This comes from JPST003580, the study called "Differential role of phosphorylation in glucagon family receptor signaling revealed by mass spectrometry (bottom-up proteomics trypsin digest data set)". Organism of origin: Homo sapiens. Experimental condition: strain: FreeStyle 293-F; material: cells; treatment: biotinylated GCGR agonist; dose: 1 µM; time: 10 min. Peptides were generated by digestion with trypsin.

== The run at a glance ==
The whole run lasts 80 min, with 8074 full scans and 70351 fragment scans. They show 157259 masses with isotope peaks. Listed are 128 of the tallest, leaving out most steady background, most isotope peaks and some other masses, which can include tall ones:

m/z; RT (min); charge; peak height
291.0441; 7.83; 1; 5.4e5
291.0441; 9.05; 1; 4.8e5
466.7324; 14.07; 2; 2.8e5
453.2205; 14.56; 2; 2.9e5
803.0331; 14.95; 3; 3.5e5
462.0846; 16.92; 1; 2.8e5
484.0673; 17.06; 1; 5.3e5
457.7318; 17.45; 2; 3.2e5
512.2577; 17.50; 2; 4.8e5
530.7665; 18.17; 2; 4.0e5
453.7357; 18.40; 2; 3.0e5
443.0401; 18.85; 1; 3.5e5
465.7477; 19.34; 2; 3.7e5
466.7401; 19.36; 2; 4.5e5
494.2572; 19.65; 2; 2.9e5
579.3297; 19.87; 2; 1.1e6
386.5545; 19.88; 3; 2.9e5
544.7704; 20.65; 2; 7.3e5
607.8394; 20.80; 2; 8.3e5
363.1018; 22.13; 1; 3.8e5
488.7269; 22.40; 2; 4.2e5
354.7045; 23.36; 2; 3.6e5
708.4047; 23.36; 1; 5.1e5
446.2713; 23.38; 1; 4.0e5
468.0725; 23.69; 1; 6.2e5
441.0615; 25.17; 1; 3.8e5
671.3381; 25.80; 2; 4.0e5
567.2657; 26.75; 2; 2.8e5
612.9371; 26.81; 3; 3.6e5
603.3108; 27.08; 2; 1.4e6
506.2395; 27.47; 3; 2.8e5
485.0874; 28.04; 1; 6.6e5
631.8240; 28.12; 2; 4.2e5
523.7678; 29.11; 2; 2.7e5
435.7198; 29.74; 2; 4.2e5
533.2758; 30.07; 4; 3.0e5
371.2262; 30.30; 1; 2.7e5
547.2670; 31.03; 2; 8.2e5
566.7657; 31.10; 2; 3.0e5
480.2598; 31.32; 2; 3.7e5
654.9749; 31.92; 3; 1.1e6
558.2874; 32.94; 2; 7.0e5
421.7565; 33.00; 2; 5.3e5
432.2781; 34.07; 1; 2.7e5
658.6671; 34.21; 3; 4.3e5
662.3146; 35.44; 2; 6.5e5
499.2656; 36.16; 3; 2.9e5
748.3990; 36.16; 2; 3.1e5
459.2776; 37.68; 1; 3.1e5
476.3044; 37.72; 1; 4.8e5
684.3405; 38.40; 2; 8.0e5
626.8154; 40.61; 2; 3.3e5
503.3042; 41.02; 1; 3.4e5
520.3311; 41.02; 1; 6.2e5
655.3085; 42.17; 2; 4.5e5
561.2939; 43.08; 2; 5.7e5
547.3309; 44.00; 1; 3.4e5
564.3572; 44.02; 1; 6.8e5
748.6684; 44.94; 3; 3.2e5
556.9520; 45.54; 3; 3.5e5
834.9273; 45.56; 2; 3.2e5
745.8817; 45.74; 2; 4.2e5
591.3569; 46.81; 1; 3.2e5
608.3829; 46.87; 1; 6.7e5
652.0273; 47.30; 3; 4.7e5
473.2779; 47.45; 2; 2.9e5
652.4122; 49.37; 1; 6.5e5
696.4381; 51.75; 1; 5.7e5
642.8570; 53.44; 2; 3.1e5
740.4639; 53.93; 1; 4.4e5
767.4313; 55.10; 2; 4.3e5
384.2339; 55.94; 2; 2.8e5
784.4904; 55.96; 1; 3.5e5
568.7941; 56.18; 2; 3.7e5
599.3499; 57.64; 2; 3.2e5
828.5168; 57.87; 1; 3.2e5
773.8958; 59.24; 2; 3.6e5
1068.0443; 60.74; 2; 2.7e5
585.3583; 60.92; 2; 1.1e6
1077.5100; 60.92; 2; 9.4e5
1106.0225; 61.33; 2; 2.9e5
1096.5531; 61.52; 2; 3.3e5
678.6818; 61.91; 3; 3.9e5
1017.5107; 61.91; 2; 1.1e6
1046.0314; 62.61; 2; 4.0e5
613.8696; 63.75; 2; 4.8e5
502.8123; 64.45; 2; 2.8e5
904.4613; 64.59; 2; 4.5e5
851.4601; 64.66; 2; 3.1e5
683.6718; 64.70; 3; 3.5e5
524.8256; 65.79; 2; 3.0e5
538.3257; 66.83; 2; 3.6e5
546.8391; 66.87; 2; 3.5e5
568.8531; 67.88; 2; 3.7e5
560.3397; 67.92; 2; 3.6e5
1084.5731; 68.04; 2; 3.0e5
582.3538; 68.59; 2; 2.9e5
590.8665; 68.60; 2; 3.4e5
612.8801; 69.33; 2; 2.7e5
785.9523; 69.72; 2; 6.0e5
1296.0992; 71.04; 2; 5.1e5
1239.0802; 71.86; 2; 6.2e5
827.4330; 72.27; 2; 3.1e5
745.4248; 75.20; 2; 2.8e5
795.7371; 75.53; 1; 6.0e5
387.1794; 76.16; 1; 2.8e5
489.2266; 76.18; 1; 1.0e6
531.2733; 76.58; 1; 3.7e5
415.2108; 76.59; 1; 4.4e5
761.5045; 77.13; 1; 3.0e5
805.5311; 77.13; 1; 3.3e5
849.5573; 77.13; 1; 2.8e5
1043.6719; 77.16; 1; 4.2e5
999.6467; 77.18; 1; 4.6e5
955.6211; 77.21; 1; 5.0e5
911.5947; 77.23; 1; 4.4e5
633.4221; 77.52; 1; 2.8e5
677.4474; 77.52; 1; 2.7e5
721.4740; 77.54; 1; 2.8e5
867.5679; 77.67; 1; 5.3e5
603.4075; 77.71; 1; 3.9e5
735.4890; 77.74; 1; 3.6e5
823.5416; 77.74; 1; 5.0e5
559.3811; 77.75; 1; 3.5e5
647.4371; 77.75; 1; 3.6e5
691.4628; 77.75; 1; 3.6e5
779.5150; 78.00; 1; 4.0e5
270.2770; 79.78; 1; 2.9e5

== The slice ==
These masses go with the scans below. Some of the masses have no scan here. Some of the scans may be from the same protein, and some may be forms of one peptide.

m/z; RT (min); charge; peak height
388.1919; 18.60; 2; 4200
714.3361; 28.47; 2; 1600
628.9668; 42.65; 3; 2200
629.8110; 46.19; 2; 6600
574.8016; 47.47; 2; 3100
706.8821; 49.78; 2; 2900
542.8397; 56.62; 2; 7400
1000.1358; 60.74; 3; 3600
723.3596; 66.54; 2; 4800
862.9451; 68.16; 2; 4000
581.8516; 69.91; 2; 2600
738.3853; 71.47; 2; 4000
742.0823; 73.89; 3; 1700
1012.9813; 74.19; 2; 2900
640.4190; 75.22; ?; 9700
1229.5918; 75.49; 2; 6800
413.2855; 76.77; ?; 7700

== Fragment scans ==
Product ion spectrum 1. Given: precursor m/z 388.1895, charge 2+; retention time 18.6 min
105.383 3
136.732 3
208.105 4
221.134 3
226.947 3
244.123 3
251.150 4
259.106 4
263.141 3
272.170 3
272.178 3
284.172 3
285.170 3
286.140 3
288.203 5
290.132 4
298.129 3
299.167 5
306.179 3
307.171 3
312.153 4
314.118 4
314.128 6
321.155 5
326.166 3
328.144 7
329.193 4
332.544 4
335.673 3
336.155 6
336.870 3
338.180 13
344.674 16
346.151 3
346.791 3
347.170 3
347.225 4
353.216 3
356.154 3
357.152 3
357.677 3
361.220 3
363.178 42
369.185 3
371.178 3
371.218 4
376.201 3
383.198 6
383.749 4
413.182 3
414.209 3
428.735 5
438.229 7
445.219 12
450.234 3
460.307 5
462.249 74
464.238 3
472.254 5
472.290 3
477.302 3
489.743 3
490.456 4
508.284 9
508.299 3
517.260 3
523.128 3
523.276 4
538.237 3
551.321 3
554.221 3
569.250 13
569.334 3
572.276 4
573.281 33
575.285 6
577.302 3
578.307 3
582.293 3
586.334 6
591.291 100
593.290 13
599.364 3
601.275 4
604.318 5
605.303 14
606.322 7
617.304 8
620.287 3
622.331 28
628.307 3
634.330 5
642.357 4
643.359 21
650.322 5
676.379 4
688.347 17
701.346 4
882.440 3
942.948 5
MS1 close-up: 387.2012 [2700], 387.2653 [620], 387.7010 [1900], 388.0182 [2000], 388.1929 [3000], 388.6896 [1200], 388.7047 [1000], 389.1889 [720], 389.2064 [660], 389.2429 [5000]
Fragment ions: y3 at 363.178, y4 at 462.249, y5 at 591.291, y6 at 688.347, y6^2+ at 344.674, b6 at 601.275, y3-NH3 at 346.151, y4-NH3 at 445.219, y5-H2O at 573.281, y6-H2O^2+ at 335.673, a3 at 286.140
Proposed peptide: SPEVGMR
ID confidence: highly likely, 90%

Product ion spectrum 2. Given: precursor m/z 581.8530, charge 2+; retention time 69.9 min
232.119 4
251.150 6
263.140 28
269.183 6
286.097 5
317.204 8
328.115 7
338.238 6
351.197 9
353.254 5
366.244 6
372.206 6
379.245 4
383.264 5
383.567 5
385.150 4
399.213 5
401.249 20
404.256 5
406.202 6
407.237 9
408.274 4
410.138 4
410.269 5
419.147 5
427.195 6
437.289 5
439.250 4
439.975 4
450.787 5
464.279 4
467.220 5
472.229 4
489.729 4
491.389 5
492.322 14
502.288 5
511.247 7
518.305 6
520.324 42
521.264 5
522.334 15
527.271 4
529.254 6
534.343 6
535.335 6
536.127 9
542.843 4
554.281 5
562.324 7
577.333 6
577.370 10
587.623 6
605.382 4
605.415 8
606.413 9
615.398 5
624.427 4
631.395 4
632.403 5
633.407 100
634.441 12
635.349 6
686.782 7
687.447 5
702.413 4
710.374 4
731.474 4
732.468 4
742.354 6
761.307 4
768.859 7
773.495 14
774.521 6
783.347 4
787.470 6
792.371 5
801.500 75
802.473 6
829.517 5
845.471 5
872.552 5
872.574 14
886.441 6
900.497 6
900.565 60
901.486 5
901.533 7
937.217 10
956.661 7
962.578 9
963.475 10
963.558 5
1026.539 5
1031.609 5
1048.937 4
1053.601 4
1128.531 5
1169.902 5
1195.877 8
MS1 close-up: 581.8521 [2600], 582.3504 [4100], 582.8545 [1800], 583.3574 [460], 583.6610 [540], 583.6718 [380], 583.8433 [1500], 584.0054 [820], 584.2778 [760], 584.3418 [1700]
Fragment ions: y2 at 263.140, b2 at 251.150, b4 at 407.237, b5 at 520.324, b6 at 633.407, b6^2+ at 317.204, b8 at 801.500, b8^2+ at 401.249, b9 at 900.565, b9^2+ at 450.787, b10 at 1031.609, b6-H2O at 615.398, a4 at 379.245, a6 at 605.415, a9 at 872.574, LGVI internal at 383.264
Proposed peptide: HLGVILPAVML
ID confidence: almost certain, 99%

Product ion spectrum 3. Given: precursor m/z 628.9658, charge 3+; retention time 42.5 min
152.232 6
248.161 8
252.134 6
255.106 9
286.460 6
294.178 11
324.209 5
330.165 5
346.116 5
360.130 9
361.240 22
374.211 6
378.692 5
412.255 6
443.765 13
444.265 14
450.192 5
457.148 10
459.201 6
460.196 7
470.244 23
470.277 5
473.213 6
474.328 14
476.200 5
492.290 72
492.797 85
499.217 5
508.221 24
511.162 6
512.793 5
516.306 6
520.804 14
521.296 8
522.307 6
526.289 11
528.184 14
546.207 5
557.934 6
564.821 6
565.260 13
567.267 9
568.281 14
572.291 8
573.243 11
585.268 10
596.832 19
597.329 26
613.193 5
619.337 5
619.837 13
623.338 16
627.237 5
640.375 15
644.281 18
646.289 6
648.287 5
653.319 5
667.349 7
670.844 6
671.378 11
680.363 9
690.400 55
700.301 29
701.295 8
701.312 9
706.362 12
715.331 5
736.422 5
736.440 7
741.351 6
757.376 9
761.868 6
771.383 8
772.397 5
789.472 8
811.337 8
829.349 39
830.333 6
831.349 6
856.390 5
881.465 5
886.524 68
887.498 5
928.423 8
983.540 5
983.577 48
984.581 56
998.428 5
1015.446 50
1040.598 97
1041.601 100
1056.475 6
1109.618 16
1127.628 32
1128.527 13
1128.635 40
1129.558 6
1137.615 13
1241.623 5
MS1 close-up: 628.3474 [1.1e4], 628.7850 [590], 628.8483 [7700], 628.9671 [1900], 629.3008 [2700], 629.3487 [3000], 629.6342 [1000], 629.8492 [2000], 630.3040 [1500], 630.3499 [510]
Fragment ions: y4 at 470.244, y5 at 585.268, y6 at 700.301, y7 at 829.349, y8 at 928.423, y9 at 1015.446, y9^2+ at 508.221, y10 at 1128.527, y11 at 1241.623, y12^2+ at 670.844, y13^2+ at 706.362, b3 at 346.116, b6 at 644.281, b7 at 757.376, y5-H2O at 567.267, y7-H2O at 811.337, y9-NH3 at 998.428, y9-H2O^2+ at 499.217, y14-NH3^2+ at 761.868, b4-NH3 at 457.148, b5-NH3 at 528.184
Proposed peptide: ANC[+57.0215]QAVILSVEDDTGHR
ID confidence: almost certain, 99%

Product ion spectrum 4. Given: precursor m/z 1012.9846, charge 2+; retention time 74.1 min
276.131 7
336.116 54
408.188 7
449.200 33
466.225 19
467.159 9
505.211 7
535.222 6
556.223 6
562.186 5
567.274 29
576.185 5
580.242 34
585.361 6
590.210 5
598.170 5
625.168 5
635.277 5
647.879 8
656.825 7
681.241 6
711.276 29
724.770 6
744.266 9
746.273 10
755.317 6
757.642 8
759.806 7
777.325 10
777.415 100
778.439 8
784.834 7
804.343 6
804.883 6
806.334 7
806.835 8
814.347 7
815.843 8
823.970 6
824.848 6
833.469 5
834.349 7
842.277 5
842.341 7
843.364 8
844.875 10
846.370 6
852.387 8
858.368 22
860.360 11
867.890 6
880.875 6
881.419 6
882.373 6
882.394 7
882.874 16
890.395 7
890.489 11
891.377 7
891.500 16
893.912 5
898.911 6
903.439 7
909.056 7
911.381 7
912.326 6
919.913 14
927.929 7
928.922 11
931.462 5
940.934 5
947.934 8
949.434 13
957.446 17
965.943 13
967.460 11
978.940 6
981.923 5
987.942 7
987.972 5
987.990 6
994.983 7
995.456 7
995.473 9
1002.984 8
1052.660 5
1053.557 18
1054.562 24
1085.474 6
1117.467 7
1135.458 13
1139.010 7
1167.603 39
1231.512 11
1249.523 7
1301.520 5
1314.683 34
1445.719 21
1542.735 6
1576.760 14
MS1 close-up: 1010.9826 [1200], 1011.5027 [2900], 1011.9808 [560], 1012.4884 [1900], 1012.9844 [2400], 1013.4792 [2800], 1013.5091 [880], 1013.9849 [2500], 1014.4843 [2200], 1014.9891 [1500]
Fragment ions: y4 at 466.225, y5 at 567.274, y7 at 777.415, y8 at 890.489, y9 at 1053.557, y10 at 1167.603, y11 at 1314.683, y12 at 1445.719, y13 at 1576.760, b3 at 336.116, b4 at 449.200, b5 at 580.242, b6 at 711.276, b7 at 858.368, b9 at 1135.458, b9-H2O at 1117.467, b10-NH3 at 1231.512, MFNY internal at 556.223
Proposed peptide: DGYIMMFNYLPITFGDK
ID confidence: almost certain, 99%

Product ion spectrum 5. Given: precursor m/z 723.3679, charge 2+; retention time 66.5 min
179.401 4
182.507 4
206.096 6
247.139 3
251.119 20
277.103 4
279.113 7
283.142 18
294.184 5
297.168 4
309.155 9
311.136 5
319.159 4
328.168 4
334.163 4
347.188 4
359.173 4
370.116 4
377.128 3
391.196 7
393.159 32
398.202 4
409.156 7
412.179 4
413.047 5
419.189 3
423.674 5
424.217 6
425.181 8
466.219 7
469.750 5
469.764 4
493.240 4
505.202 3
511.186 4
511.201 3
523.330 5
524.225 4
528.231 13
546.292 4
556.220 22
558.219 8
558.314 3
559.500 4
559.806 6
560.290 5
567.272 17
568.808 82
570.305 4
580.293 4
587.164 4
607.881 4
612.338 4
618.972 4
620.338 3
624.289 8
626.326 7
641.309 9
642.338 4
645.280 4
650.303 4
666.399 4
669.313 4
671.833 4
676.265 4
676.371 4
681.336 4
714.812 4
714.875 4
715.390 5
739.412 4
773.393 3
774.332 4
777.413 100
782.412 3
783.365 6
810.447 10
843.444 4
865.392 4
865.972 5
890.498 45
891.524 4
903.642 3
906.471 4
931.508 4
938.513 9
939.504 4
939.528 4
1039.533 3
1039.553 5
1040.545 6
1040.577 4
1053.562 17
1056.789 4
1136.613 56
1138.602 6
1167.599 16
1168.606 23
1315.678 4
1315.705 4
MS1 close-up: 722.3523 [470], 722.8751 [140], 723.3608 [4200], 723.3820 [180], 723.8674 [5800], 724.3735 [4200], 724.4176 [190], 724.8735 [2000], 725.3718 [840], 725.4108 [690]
Relative to scan 4, this peptide measures about 579.23 Da lighter. Recurring here: scan 4's y5, y7, y8, y9 and y10. Shifted by that mass: that scan's b9 to 556.220 (b4 here).
Fragment ions: y3 at 319.159, y5 at 567.272, y7 at 777.413, y8 at 890.498, y9 at 1053.562, y10 at 1167.599, b2 at 279.113, b3 at 393.159, b4 at 556.220, b5 at 669.313, a2 at 251.119, a5 at 641.309, NYL internal at 391.196, FNY internal at 425.181, y10 13C at 1168.606
Proposed peptide: MFNYLPITFGDK
ID confidence: highly likely, 90%

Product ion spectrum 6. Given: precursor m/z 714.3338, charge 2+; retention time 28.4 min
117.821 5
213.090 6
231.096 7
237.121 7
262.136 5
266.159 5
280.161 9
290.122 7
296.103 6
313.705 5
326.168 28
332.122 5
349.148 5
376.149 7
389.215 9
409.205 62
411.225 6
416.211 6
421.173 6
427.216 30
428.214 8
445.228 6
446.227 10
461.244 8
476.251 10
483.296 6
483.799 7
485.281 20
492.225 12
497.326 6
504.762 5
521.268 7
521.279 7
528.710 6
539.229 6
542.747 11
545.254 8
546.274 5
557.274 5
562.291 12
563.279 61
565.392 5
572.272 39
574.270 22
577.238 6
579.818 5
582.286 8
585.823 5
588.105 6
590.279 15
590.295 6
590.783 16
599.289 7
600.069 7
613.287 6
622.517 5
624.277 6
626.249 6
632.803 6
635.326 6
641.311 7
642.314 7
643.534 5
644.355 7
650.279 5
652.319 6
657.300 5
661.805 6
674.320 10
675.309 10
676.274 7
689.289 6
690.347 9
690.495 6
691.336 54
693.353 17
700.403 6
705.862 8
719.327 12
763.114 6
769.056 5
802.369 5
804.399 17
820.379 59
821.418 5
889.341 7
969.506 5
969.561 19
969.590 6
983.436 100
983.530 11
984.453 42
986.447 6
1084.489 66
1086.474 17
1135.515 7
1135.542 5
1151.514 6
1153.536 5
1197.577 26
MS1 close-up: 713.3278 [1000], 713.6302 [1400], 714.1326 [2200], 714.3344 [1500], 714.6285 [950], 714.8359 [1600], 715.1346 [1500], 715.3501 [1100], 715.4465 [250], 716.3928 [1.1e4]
Fragment ions: y3 at 389.215, y4 at 476.251, y5 at 563.279, y6 at 691.336, y7 at 820.379, y8 at 983.436, y8^2+ at 492.225, y9 at 1084.489, y9^2+ at 542.747, y10 at 1197.577, y10^2+ at 599.289, b2 at 231.096, b4 at 445.228, y6-NH3 at 674.320, y7-H2O at 802.369, y10-NH3^2+ at 590.783, b2-H2O at 213.090, b3-H2O at 326.168, b4-H2O at 427.216, b5-H2O at 590.279, b6-H2O at 719.327, YEQ internal at 421.173
Proposed peptide: ETLTYEQSSVDR
ID confidence: almost certain, 99%

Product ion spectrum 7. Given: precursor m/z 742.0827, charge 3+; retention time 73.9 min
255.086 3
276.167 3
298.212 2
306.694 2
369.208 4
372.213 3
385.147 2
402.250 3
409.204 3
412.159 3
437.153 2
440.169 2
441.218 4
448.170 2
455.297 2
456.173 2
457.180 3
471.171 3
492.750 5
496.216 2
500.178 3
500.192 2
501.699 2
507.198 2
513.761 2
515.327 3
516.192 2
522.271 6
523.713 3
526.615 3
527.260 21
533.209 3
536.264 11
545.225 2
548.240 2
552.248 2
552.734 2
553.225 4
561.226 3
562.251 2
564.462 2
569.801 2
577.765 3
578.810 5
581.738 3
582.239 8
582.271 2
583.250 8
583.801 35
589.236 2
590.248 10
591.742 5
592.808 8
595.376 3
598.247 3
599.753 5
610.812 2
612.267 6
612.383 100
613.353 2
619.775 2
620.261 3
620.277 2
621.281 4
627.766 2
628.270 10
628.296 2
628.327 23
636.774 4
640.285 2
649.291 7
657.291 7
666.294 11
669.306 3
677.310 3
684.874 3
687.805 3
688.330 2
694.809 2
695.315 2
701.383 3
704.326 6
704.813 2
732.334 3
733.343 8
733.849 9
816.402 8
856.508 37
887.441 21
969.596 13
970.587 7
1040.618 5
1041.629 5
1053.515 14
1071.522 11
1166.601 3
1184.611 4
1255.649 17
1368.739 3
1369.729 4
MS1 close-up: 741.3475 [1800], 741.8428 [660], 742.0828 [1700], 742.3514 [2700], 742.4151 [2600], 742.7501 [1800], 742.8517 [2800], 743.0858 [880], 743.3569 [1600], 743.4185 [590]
Fragment ions: y3 at 402.250, y4 at 515.327, y5 at 612.383, y5^2+ at 306.694, y6^2+ at 372.213, y7 at 856.508, y8 at 969.596, y9 at 1040.618, b3 at 441.218, b5 at 701.383, b6 at 816.402, b7 at 887.441, b8^2+ at 492.750, b9 at 1071.522, b9^2+ at 536.264, b10 at 1184.611, b10^2+ at 592.808, b11 at 1255.649, b11^2+ at 628.327, b12 at 1368.739, b12^2+ at 684.874, b9-H2O at 1053.515, b9-H2O^2+ at 527.260, b10-H2O at 1166.601, b10-H2O^2+ at 583.801, LAL internal at 298.212, y9 13C at 1041.629
Proposed peptide: FVH[+57.0215]FIDAPSLALIMPIVQR
ID confidence: about even, 55%
Alternatives: [+57.0215]-FVHFIDAPSLALIMPIVQR - less likely, 10%

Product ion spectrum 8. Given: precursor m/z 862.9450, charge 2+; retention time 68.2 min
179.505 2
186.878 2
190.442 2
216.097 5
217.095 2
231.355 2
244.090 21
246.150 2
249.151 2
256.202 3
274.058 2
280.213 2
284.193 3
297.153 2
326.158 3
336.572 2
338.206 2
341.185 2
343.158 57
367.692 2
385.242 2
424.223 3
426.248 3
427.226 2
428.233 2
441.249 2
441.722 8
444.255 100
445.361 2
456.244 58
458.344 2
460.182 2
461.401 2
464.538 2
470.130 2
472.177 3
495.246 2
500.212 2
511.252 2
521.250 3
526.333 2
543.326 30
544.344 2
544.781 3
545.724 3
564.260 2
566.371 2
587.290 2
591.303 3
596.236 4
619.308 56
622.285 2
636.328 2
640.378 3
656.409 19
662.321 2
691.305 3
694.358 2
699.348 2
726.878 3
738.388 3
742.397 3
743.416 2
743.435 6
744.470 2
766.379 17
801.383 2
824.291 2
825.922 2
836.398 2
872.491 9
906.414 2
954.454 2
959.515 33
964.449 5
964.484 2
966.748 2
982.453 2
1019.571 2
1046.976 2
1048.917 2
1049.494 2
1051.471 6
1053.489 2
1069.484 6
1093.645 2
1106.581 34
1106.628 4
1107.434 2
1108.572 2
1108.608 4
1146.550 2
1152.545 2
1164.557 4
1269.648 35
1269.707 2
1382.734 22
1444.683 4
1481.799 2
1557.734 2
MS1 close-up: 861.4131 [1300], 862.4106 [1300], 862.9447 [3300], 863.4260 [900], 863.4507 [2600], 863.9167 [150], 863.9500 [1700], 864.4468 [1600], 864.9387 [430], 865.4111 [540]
Fragment ions: y4 at 444.255, y5 at 543.326, y6 at 656.409, y7 at 743.435, y8 at 872.491, y9 at 959.515, y10 at 1106.581, y11 at 1269.648, y12 at 1382.734, y13 at 1481.799, b2 at 244.090, b3 at 343.158, b4 at 456.244, b5 at 619.308, b6 at 766.379, b8 at 982.453, b9 at 1069.484, y4-H2O at 426.248, y4-NH3 at 427.226, y8-NH3^2+ at 428.233, y10-H2O^2+ at 544.781, b8-H2O at 964.449, b9-H2O at 1051.471, b10-H2O at 1164.557, a2 at 216.097, a8 at 954.454, LYF internal at 424.223, LYFS internal at 511.252
Proposed peptide: [+57.0215]-DAVLYFSESLVPTAR
ID confidence: more likely than not, 75%

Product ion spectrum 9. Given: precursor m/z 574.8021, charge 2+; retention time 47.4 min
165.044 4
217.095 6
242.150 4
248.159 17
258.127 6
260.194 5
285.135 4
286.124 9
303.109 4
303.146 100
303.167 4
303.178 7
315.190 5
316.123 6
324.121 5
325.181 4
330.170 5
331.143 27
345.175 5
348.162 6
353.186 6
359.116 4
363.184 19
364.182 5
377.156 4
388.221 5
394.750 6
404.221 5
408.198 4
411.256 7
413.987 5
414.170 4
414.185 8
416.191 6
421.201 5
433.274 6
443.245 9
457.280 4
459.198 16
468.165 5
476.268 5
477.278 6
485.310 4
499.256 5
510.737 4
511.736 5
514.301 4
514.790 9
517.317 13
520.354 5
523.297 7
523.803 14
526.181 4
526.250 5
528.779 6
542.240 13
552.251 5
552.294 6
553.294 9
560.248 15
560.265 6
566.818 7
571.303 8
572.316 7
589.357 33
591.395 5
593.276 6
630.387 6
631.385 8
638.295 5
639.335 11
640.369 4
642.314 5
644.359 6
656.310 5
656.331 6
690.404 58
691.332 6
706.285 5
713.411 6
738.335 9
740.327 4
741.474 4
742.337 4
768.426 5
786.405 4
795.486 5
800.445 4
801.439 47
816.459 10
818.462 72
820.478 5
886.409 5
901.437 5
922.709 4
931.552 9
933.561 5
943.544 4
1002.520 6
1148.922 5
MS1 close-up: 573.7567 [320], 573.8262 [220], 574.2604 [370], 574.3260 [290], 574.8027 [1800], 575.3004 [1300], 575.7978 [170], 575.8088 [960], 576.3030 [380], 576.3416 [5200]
Fragment ions: y2 at 248.159, y3 at 363.184, y4 at 476.268, y5 at 589.357, y6 at 690.404, y7 at 818.462, y8 at 931.552, b2 at 331.143, b3 at 459.198, b4 at 560.248, b6 at 786.405, b7 at 901.437, y3-H2O at 345.175, y7-H2O at 800.445, y7-NH3 at 801.439, y8-H2O^2+ at 457.280, b4-H2O at 542.240, b5-NH3 at 656.310, a2 at 303.146, LQ internal at 242.150, TLLD internal at 443.245
Proposed peptide: [+57.0215]-C[+57.0215]LQTLLDTK
ID confidence: highly likely, 90%

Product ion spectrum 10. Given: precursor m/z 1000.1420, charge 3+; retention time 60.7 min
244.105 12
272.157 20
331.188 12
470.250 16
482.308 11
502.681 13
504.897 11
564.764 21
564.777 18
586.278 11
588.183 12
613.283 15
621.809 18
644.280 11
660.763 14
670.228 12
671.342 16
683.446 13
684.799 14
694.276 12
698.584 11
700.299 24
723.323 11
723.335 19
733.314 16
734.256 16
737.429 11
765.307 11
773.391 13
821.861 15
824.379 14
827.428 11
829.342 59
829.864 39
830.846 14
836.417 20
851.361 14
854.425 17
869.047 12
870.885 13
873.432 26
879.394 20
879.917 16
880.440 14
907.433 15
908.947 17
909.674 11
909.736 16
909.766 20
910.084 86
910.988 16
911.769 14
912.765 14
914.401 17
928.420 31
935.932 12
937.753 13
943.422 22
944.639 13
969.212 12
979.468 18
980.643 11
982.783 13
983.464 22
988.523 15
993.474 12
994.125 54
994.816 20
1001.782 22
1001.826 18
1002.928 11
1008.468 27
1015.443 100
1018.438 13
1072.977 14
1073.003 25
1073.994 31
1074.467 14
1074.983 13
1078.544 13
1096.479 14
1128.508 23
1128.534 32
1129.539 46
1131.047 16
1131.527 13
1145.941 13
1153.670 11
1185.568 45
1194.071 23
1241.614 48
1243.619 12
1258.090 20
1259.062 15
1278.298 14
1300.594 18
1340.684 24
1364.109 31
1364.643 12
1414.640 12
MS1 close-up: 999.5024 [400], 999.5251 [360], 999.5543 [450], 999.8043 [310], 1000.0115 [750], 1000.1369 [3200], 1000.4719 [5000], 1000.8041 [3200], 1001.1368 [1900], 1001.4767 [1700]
Against scan 3, this peptide measures about 1113.53 Da heavier. Recurring here: that scan's y4, y6, y7, y8, y9, y10 and y11.
Fragment ions: y4 at 470.250, y6 at 700.299, y7 at 829.342, y8 at 928.420, y9 at 1015.443, y10 at 1128.534, y10^2+ at 564.764, y11 at 1241.614, y12 at 1340.684, y16^2+ at 907.433, y18^2+ at 1008.468, y19^2+ at 1072.977, y20^2+ at 1129.539, y22^2+ at 1258.090, y24^2+ at 1364.109, y25^2+ at 1414.640, b3 at 272.157, b6 at 613.283, b8 at 854.425, b9 at 983.464, b11 at 1185.568, b7-H2O at 723.335, b8-H2O at 836.417, b10-H2O at 1096.479, prec-H2O^3+ at 994.125
Proposed peptide: LGTPDEQLEMANC[+57.0215]QAVILSVEDDTGHR
ID confidence: highly likely, 90%

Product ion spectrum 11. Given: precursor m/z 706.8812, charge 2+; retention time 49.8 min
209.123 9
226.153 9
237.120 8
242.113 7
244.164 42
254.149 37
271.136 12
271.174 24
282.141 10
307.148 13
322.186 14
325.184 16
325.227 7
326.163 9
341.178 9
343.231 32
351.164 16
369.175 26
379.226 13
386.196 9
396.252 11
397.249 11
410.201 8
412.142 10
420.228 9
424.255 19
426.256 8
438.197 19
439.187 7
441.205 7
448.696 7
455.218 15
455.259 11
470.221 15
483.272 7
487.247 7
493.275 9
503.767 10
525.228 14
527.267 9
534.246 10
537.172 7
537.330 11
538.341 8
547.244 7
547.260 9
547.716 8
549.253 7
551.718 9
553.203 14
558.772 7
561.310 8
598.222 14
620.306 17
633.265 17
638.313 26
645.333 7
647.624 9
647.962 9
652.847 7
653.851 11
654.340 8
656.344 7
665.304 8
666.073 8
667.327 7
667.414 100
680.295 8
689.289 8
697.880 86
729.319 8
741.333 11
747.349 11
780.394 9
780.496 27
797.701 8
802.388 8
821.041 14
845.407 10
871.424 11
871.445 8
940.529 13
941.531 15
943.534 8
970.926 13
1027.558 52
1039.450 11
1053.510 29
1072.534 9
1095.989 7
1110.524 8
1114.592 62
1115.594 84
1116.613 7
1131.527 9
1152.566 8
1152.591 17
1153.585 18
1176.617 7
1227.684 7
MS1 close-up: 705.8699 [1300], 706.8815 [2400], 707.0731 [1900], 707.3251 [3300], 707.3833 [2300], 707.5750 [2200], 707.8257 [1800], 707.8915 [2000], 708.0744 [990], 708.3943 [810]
Fragment ions: y2 at 244.164, y3 at 343.231, y6 at 667.414, y7 at 780.496, y8 at 940.529, y9 at 1027.558, y10 at 1114.592, y11 at 1227.684, b3 at 386.196, b5 at 633.265, y2-H2O at 226.153, b2-NH3 at 282.141, b3-NH3 at 369.175, b4-H2O at 455.218, b6-NH3 at 729.319, b9-NH3 at 1053.510, b10-NH3 at 1152.566, a2 at 271.174, prec-H2O^2+ at 697.880, LPN internal at 325.184, PNIV internal at 424.255, y8 13C at 941.531, y10 13C at 1115.594
Proposed peptide: [+57.0215]-QLSSC[+57.0215]LPNIVPK
ID confidence: more likely than not, 80%

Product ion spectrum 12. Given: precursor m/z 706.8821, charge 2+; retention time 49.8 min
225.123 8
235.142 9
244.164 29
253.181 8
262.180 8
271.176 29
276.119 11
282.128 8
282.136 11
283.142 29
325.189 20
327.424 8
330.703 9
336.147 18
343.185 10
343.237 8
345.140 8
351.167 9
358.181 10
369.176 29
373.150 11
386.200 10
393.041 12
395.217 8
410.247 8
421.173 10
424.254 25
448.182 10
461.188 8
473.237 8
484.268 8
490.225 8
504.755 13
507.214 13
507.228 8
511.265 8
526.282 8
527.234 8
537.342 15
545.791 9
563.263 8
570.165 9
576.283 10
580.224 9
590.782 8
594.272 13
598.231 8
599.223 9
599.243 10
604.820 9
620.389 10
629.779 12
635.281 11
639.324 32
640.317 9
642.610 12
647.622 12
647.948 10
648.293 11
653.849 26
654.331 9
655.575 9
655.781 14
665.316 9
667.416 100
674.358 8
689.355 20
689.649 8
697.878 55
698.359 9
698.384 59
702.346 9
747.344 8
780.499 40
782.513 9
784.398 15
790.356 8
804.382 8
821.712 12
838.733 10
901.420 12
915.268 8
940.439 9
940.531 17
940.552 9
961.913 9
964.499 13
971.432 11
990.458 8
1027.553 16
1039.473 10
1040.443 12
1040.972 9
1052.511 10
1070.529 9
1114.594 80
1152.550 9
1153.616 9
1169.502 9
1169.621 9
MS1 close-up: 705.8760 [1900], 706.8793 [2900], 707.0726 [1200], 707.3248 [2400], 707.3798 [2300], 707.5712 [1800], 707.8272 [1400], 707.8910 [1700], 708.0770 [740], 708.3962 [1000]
Fragment ions: y2 at 244.164, y3 at 343.237, y6 at 667.416, y7 at 780.499, y8 at 940.531, y9 at 1027.553, y10 at 1114.594, b3 at 386.200, b4 at 473.237, b9 at 1070.529, b3-NH3 at 369.176, b9-H2O at 1052.511, a2 at 271.176, prec-H2O^2+ at 697.878, prec-NH3^2+ at 698.359, LPN internal at 325.189, PNIV internal at 424.254, prec-H2O^2+ 13C at 698.384
Proposed peptide: [+57.0215]-QLSSC[+57.0215]LPNIVPK
ID confidence: more likely than not, 70%

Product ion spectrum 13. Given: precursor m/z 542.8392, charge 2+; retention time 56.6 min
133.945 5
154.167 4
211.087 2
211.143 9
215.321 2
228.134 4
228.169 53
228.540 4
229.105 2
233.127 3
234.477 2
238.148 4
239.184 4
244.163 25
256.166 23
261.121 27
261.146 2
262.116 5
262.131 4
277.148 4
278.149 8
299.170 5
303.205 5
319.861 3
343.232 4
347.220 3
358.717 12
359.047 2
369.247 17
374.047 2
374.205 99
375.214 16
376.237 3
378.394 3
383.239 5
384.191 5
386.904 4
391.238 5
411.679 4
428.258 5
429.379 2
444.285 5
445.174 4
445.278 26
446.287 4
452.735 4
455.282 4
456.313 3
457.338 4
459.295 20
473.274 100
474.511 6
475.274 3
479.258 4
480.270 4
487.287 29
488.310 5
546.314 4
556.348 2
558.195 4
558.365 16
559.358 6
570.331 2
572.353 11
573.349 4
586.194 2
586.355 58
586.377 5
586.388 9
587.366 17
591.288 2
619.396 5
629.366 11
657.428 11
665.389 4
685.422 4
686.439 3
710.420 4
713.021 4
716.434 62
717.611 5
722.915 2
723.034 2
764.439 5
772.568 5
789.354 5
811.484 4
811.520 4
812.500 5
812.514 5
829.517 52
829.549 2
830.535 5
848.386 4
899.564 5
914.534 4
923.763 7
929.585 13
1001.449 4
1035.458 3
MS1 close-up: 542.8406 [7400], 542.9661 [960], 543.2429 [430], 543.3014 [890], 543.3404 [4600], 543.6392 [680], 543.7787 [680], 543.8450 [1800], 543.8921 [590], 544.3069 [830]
Fragment ions: y2 at 244.163, y3 at 343.232, y4 at 456.313, y6 at 716.434, y6^2+ at 358.717, y7 at 829.517, b2 at 256.166, b3 at 369.247, b5 at 629.366, y7-NH3 at 812.500, a2 at 228.169, LPY internal at 374.205, VLPY internal at 473.274, LPYL internal at 487.287
Proposed peptide: [+57.0215]-VVLPYLVPK
ID confidence: less likely, 30%

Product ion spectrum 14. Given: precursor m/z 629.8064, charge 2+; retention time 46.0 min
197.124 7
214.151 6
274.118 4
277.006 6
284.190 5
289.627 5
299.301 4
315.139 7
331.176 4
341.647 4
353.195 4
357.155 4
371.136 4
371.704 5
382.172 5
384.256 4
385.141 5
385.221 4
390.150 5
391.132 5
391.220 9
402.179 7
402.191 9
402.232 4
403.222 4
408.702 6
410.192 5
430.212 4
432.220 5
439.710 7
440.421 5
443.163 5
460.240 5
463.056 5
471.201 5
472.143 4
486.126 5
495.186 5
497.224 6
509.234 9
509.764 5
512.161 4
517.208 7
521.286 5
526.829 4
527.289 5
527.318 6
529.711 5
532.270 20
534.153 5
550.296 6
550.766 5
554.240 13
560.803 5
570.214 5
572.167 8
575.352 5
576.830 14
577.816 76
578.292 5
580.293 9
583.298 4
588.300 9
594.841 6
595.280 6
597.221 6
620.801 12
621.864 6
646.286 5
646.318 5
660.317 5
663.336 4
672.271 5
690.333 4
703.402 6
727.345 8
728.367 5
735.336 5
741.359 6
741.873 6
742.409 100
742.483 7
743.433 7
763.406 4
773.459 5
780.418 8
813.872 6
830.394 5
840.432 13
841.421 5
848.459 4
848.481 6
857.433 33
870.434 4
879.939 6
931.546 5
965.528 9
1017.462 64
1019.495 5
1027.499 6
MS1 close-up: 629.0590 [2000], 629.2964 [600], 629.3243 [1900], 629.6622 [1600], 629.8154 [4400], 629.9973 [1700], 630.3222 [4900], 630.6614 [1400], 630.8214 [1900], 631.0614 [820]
Fragment ions: y3 at 403.222, y4 at 532.270, y6 at 742.409, y6^2+ at 371.704, y7 at 857.433, y8 at 1017.462, y8^2+ at 509.234, b3 at 402.179, b4 at 517.208, b6 at 727.345, y3-H2O at 385.221, a2 at 214.151, prec-H2O^2+ at 620.801
Proposed peptide: [+57.0215]-ALC[+57.0215]DPLEEVR
ID confidence: about even, 55%

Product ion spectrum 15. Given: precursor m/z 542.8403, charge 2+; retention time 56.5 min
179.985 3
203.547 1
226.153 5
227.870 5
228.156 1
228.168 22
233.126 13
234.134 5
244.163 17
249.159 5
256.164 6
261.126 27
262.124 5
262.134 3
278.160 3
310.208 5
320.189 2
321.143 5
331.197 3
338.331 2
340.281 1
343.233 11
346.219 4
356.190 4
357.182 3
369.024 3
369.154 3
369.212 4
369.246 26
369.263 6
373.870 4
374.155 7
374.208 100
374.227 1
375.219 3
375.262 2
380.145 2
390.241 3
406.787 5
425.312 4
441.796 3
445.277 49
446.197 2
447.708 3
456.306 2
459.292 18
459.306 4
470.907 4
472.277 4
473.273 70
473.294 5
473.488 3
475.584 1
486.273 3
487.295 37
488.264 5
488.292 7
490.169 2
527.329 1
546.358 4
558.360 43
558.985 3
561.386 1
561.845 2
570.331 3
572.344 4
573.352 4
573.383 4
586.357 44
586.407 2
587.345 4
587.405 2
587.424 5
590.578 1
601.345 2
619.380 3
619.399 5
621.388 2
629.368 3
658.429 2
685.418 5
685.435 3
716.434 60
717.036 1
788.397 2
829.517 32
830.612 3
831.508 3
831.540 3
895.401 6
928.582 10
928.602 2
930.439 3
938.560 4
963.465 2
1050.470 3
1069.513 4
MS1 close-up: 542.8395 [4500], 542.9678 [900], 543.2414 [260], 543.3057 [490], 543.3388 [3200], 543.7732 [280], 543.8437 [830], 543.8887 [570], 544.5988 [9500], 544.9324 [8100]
Fragment ions: y2 at 244.163, y3 at 343.233, y5 at 619.380, y6 at 716.434, y7 at 829.517, y8 at 928.582, b2 at 256.164, b3 at 369.246, b5 at 629.368, b8 at 938.560, y2-H2O at 226.153, a2 at 228.168, LPY internal at 374.208, VLPY internal at 473.273
Proposed peptide: [+57.0215]-VVLPYLVPK
ID confidence: highly likely, 85%

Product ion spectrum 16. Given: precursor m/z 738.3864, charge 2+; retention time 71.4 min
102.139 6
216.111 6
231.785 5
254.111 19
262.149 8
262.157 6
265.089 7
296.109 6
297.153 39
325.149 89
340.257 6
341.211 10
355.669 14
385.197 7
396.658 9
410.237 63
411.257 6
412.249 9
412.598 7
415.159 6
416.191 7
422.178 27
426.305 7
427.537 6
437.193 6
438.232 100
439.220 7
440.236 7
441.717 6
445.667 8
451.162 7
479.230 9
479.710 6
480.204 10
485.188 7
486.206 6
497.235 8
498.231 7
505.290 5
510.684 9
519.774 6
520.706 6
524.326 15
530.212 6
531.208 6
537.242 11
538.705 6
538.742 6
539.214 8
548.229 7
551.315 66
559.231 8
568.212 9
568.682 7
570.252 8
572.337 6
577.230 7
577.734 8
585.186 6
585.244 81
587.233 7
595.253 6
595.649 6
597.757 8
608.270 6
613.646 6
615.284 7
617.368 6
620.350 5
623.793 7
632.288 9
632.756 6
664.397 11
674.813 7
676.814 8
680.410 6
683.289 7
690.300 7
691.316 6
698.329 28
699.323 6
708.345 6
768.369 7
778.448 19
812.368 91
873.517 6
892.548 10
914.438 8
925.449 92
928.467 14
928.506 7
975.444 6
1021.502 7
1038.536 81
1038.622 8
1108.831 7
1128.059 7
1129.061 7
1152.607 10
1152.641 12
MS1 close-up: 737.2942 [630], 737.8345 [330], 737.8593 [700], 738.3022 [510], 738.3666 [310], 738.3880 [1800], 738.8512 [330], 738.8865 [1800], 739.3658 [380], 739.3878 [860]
Fragment ions: y2 at 262.149, y3 at 422.178, y4 at 585.244, y5 at 698.329, y6 at 812.368, y7 at 925.449, y8 at 1038.536, y8^2+ at 519.774, b3 at 254.111, b4 at 325.149, b5 at 438.232, b6 at 551.315, b7 at 664.397, b8 at 778.448, y4-NH3 at 568.212, y8-NH3 at 1021.502, b9-H2O at 873.517, a4 at 297.153, a5 at 410.237, IIL internal at 340.257
Proposed peptide: [-17.0265]-QAAAIILNIYC[+57.0215]SR
ID confidence: almost certain, 99%

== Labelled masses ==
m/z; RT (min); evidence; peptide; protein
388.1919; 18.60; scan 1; SPEVGMR; GCN1
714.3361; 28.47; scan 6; ETLTYEQSSVDR; GCN1
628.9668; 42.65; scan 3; ANC[+57.0215]QAVILSVEDDTGHR; GCN1
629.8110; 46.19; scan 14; [+57.0215]-ALC[+57.0215]DPLEEVR (uncertain); GCN1, if the peptide is right
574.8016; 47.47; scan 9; [+57.0215]-C[+57.0215]LQTLLDTK; GCN1
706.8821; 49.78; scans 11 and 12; [+57.0215]-QLSSC[+57.0215]LPNIVPK (uncertain); GCN1, if the peptide is right
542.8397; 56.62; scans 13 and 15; [+57.0215]-VVLPYLVPK; GCN1
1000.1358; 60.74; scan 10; LGTPDEQLEMANC[+57.0215]QAVILSVEDDTGHR; GCN1
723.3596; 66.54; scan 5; MFNYLPITFGDK; GCN1
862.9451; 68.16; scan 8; [+57.0215]-DAVLYFSESLVPTAR (uncertain); GCN1, if the peptide is right
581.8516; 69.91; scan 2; HLGVILPAVML; GCN1
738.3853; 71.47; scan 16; [-17.0265]-QAAAIILNIYC[+57.0215]SR; GCN1
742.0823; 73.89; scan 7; FVH[+57.0215]FIDAPSLALIMPIVQR (uncertain); GCN1, if the peptide is right
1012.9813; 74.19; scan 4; DGYIMMFNYLPITFGDK; GCN1
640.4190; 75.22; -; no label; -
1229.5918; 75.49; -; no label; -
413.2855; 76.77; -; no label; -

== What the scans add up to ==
- Scans 1, 2, 3, 4, 5, 6, 9, 10, 15 and 16: 10 peptides of Stalled ribosome sensor GCN1 (GCN1, Q92616). These scans cover residues 1595-1603, 1702-1713, 1754-1770, 2075-2083, 2108-2118, 2124-2150 and 2162-2181 of its 2671 residues. Scans 7, 8, 11, 12, 13 and 14 may belong here too.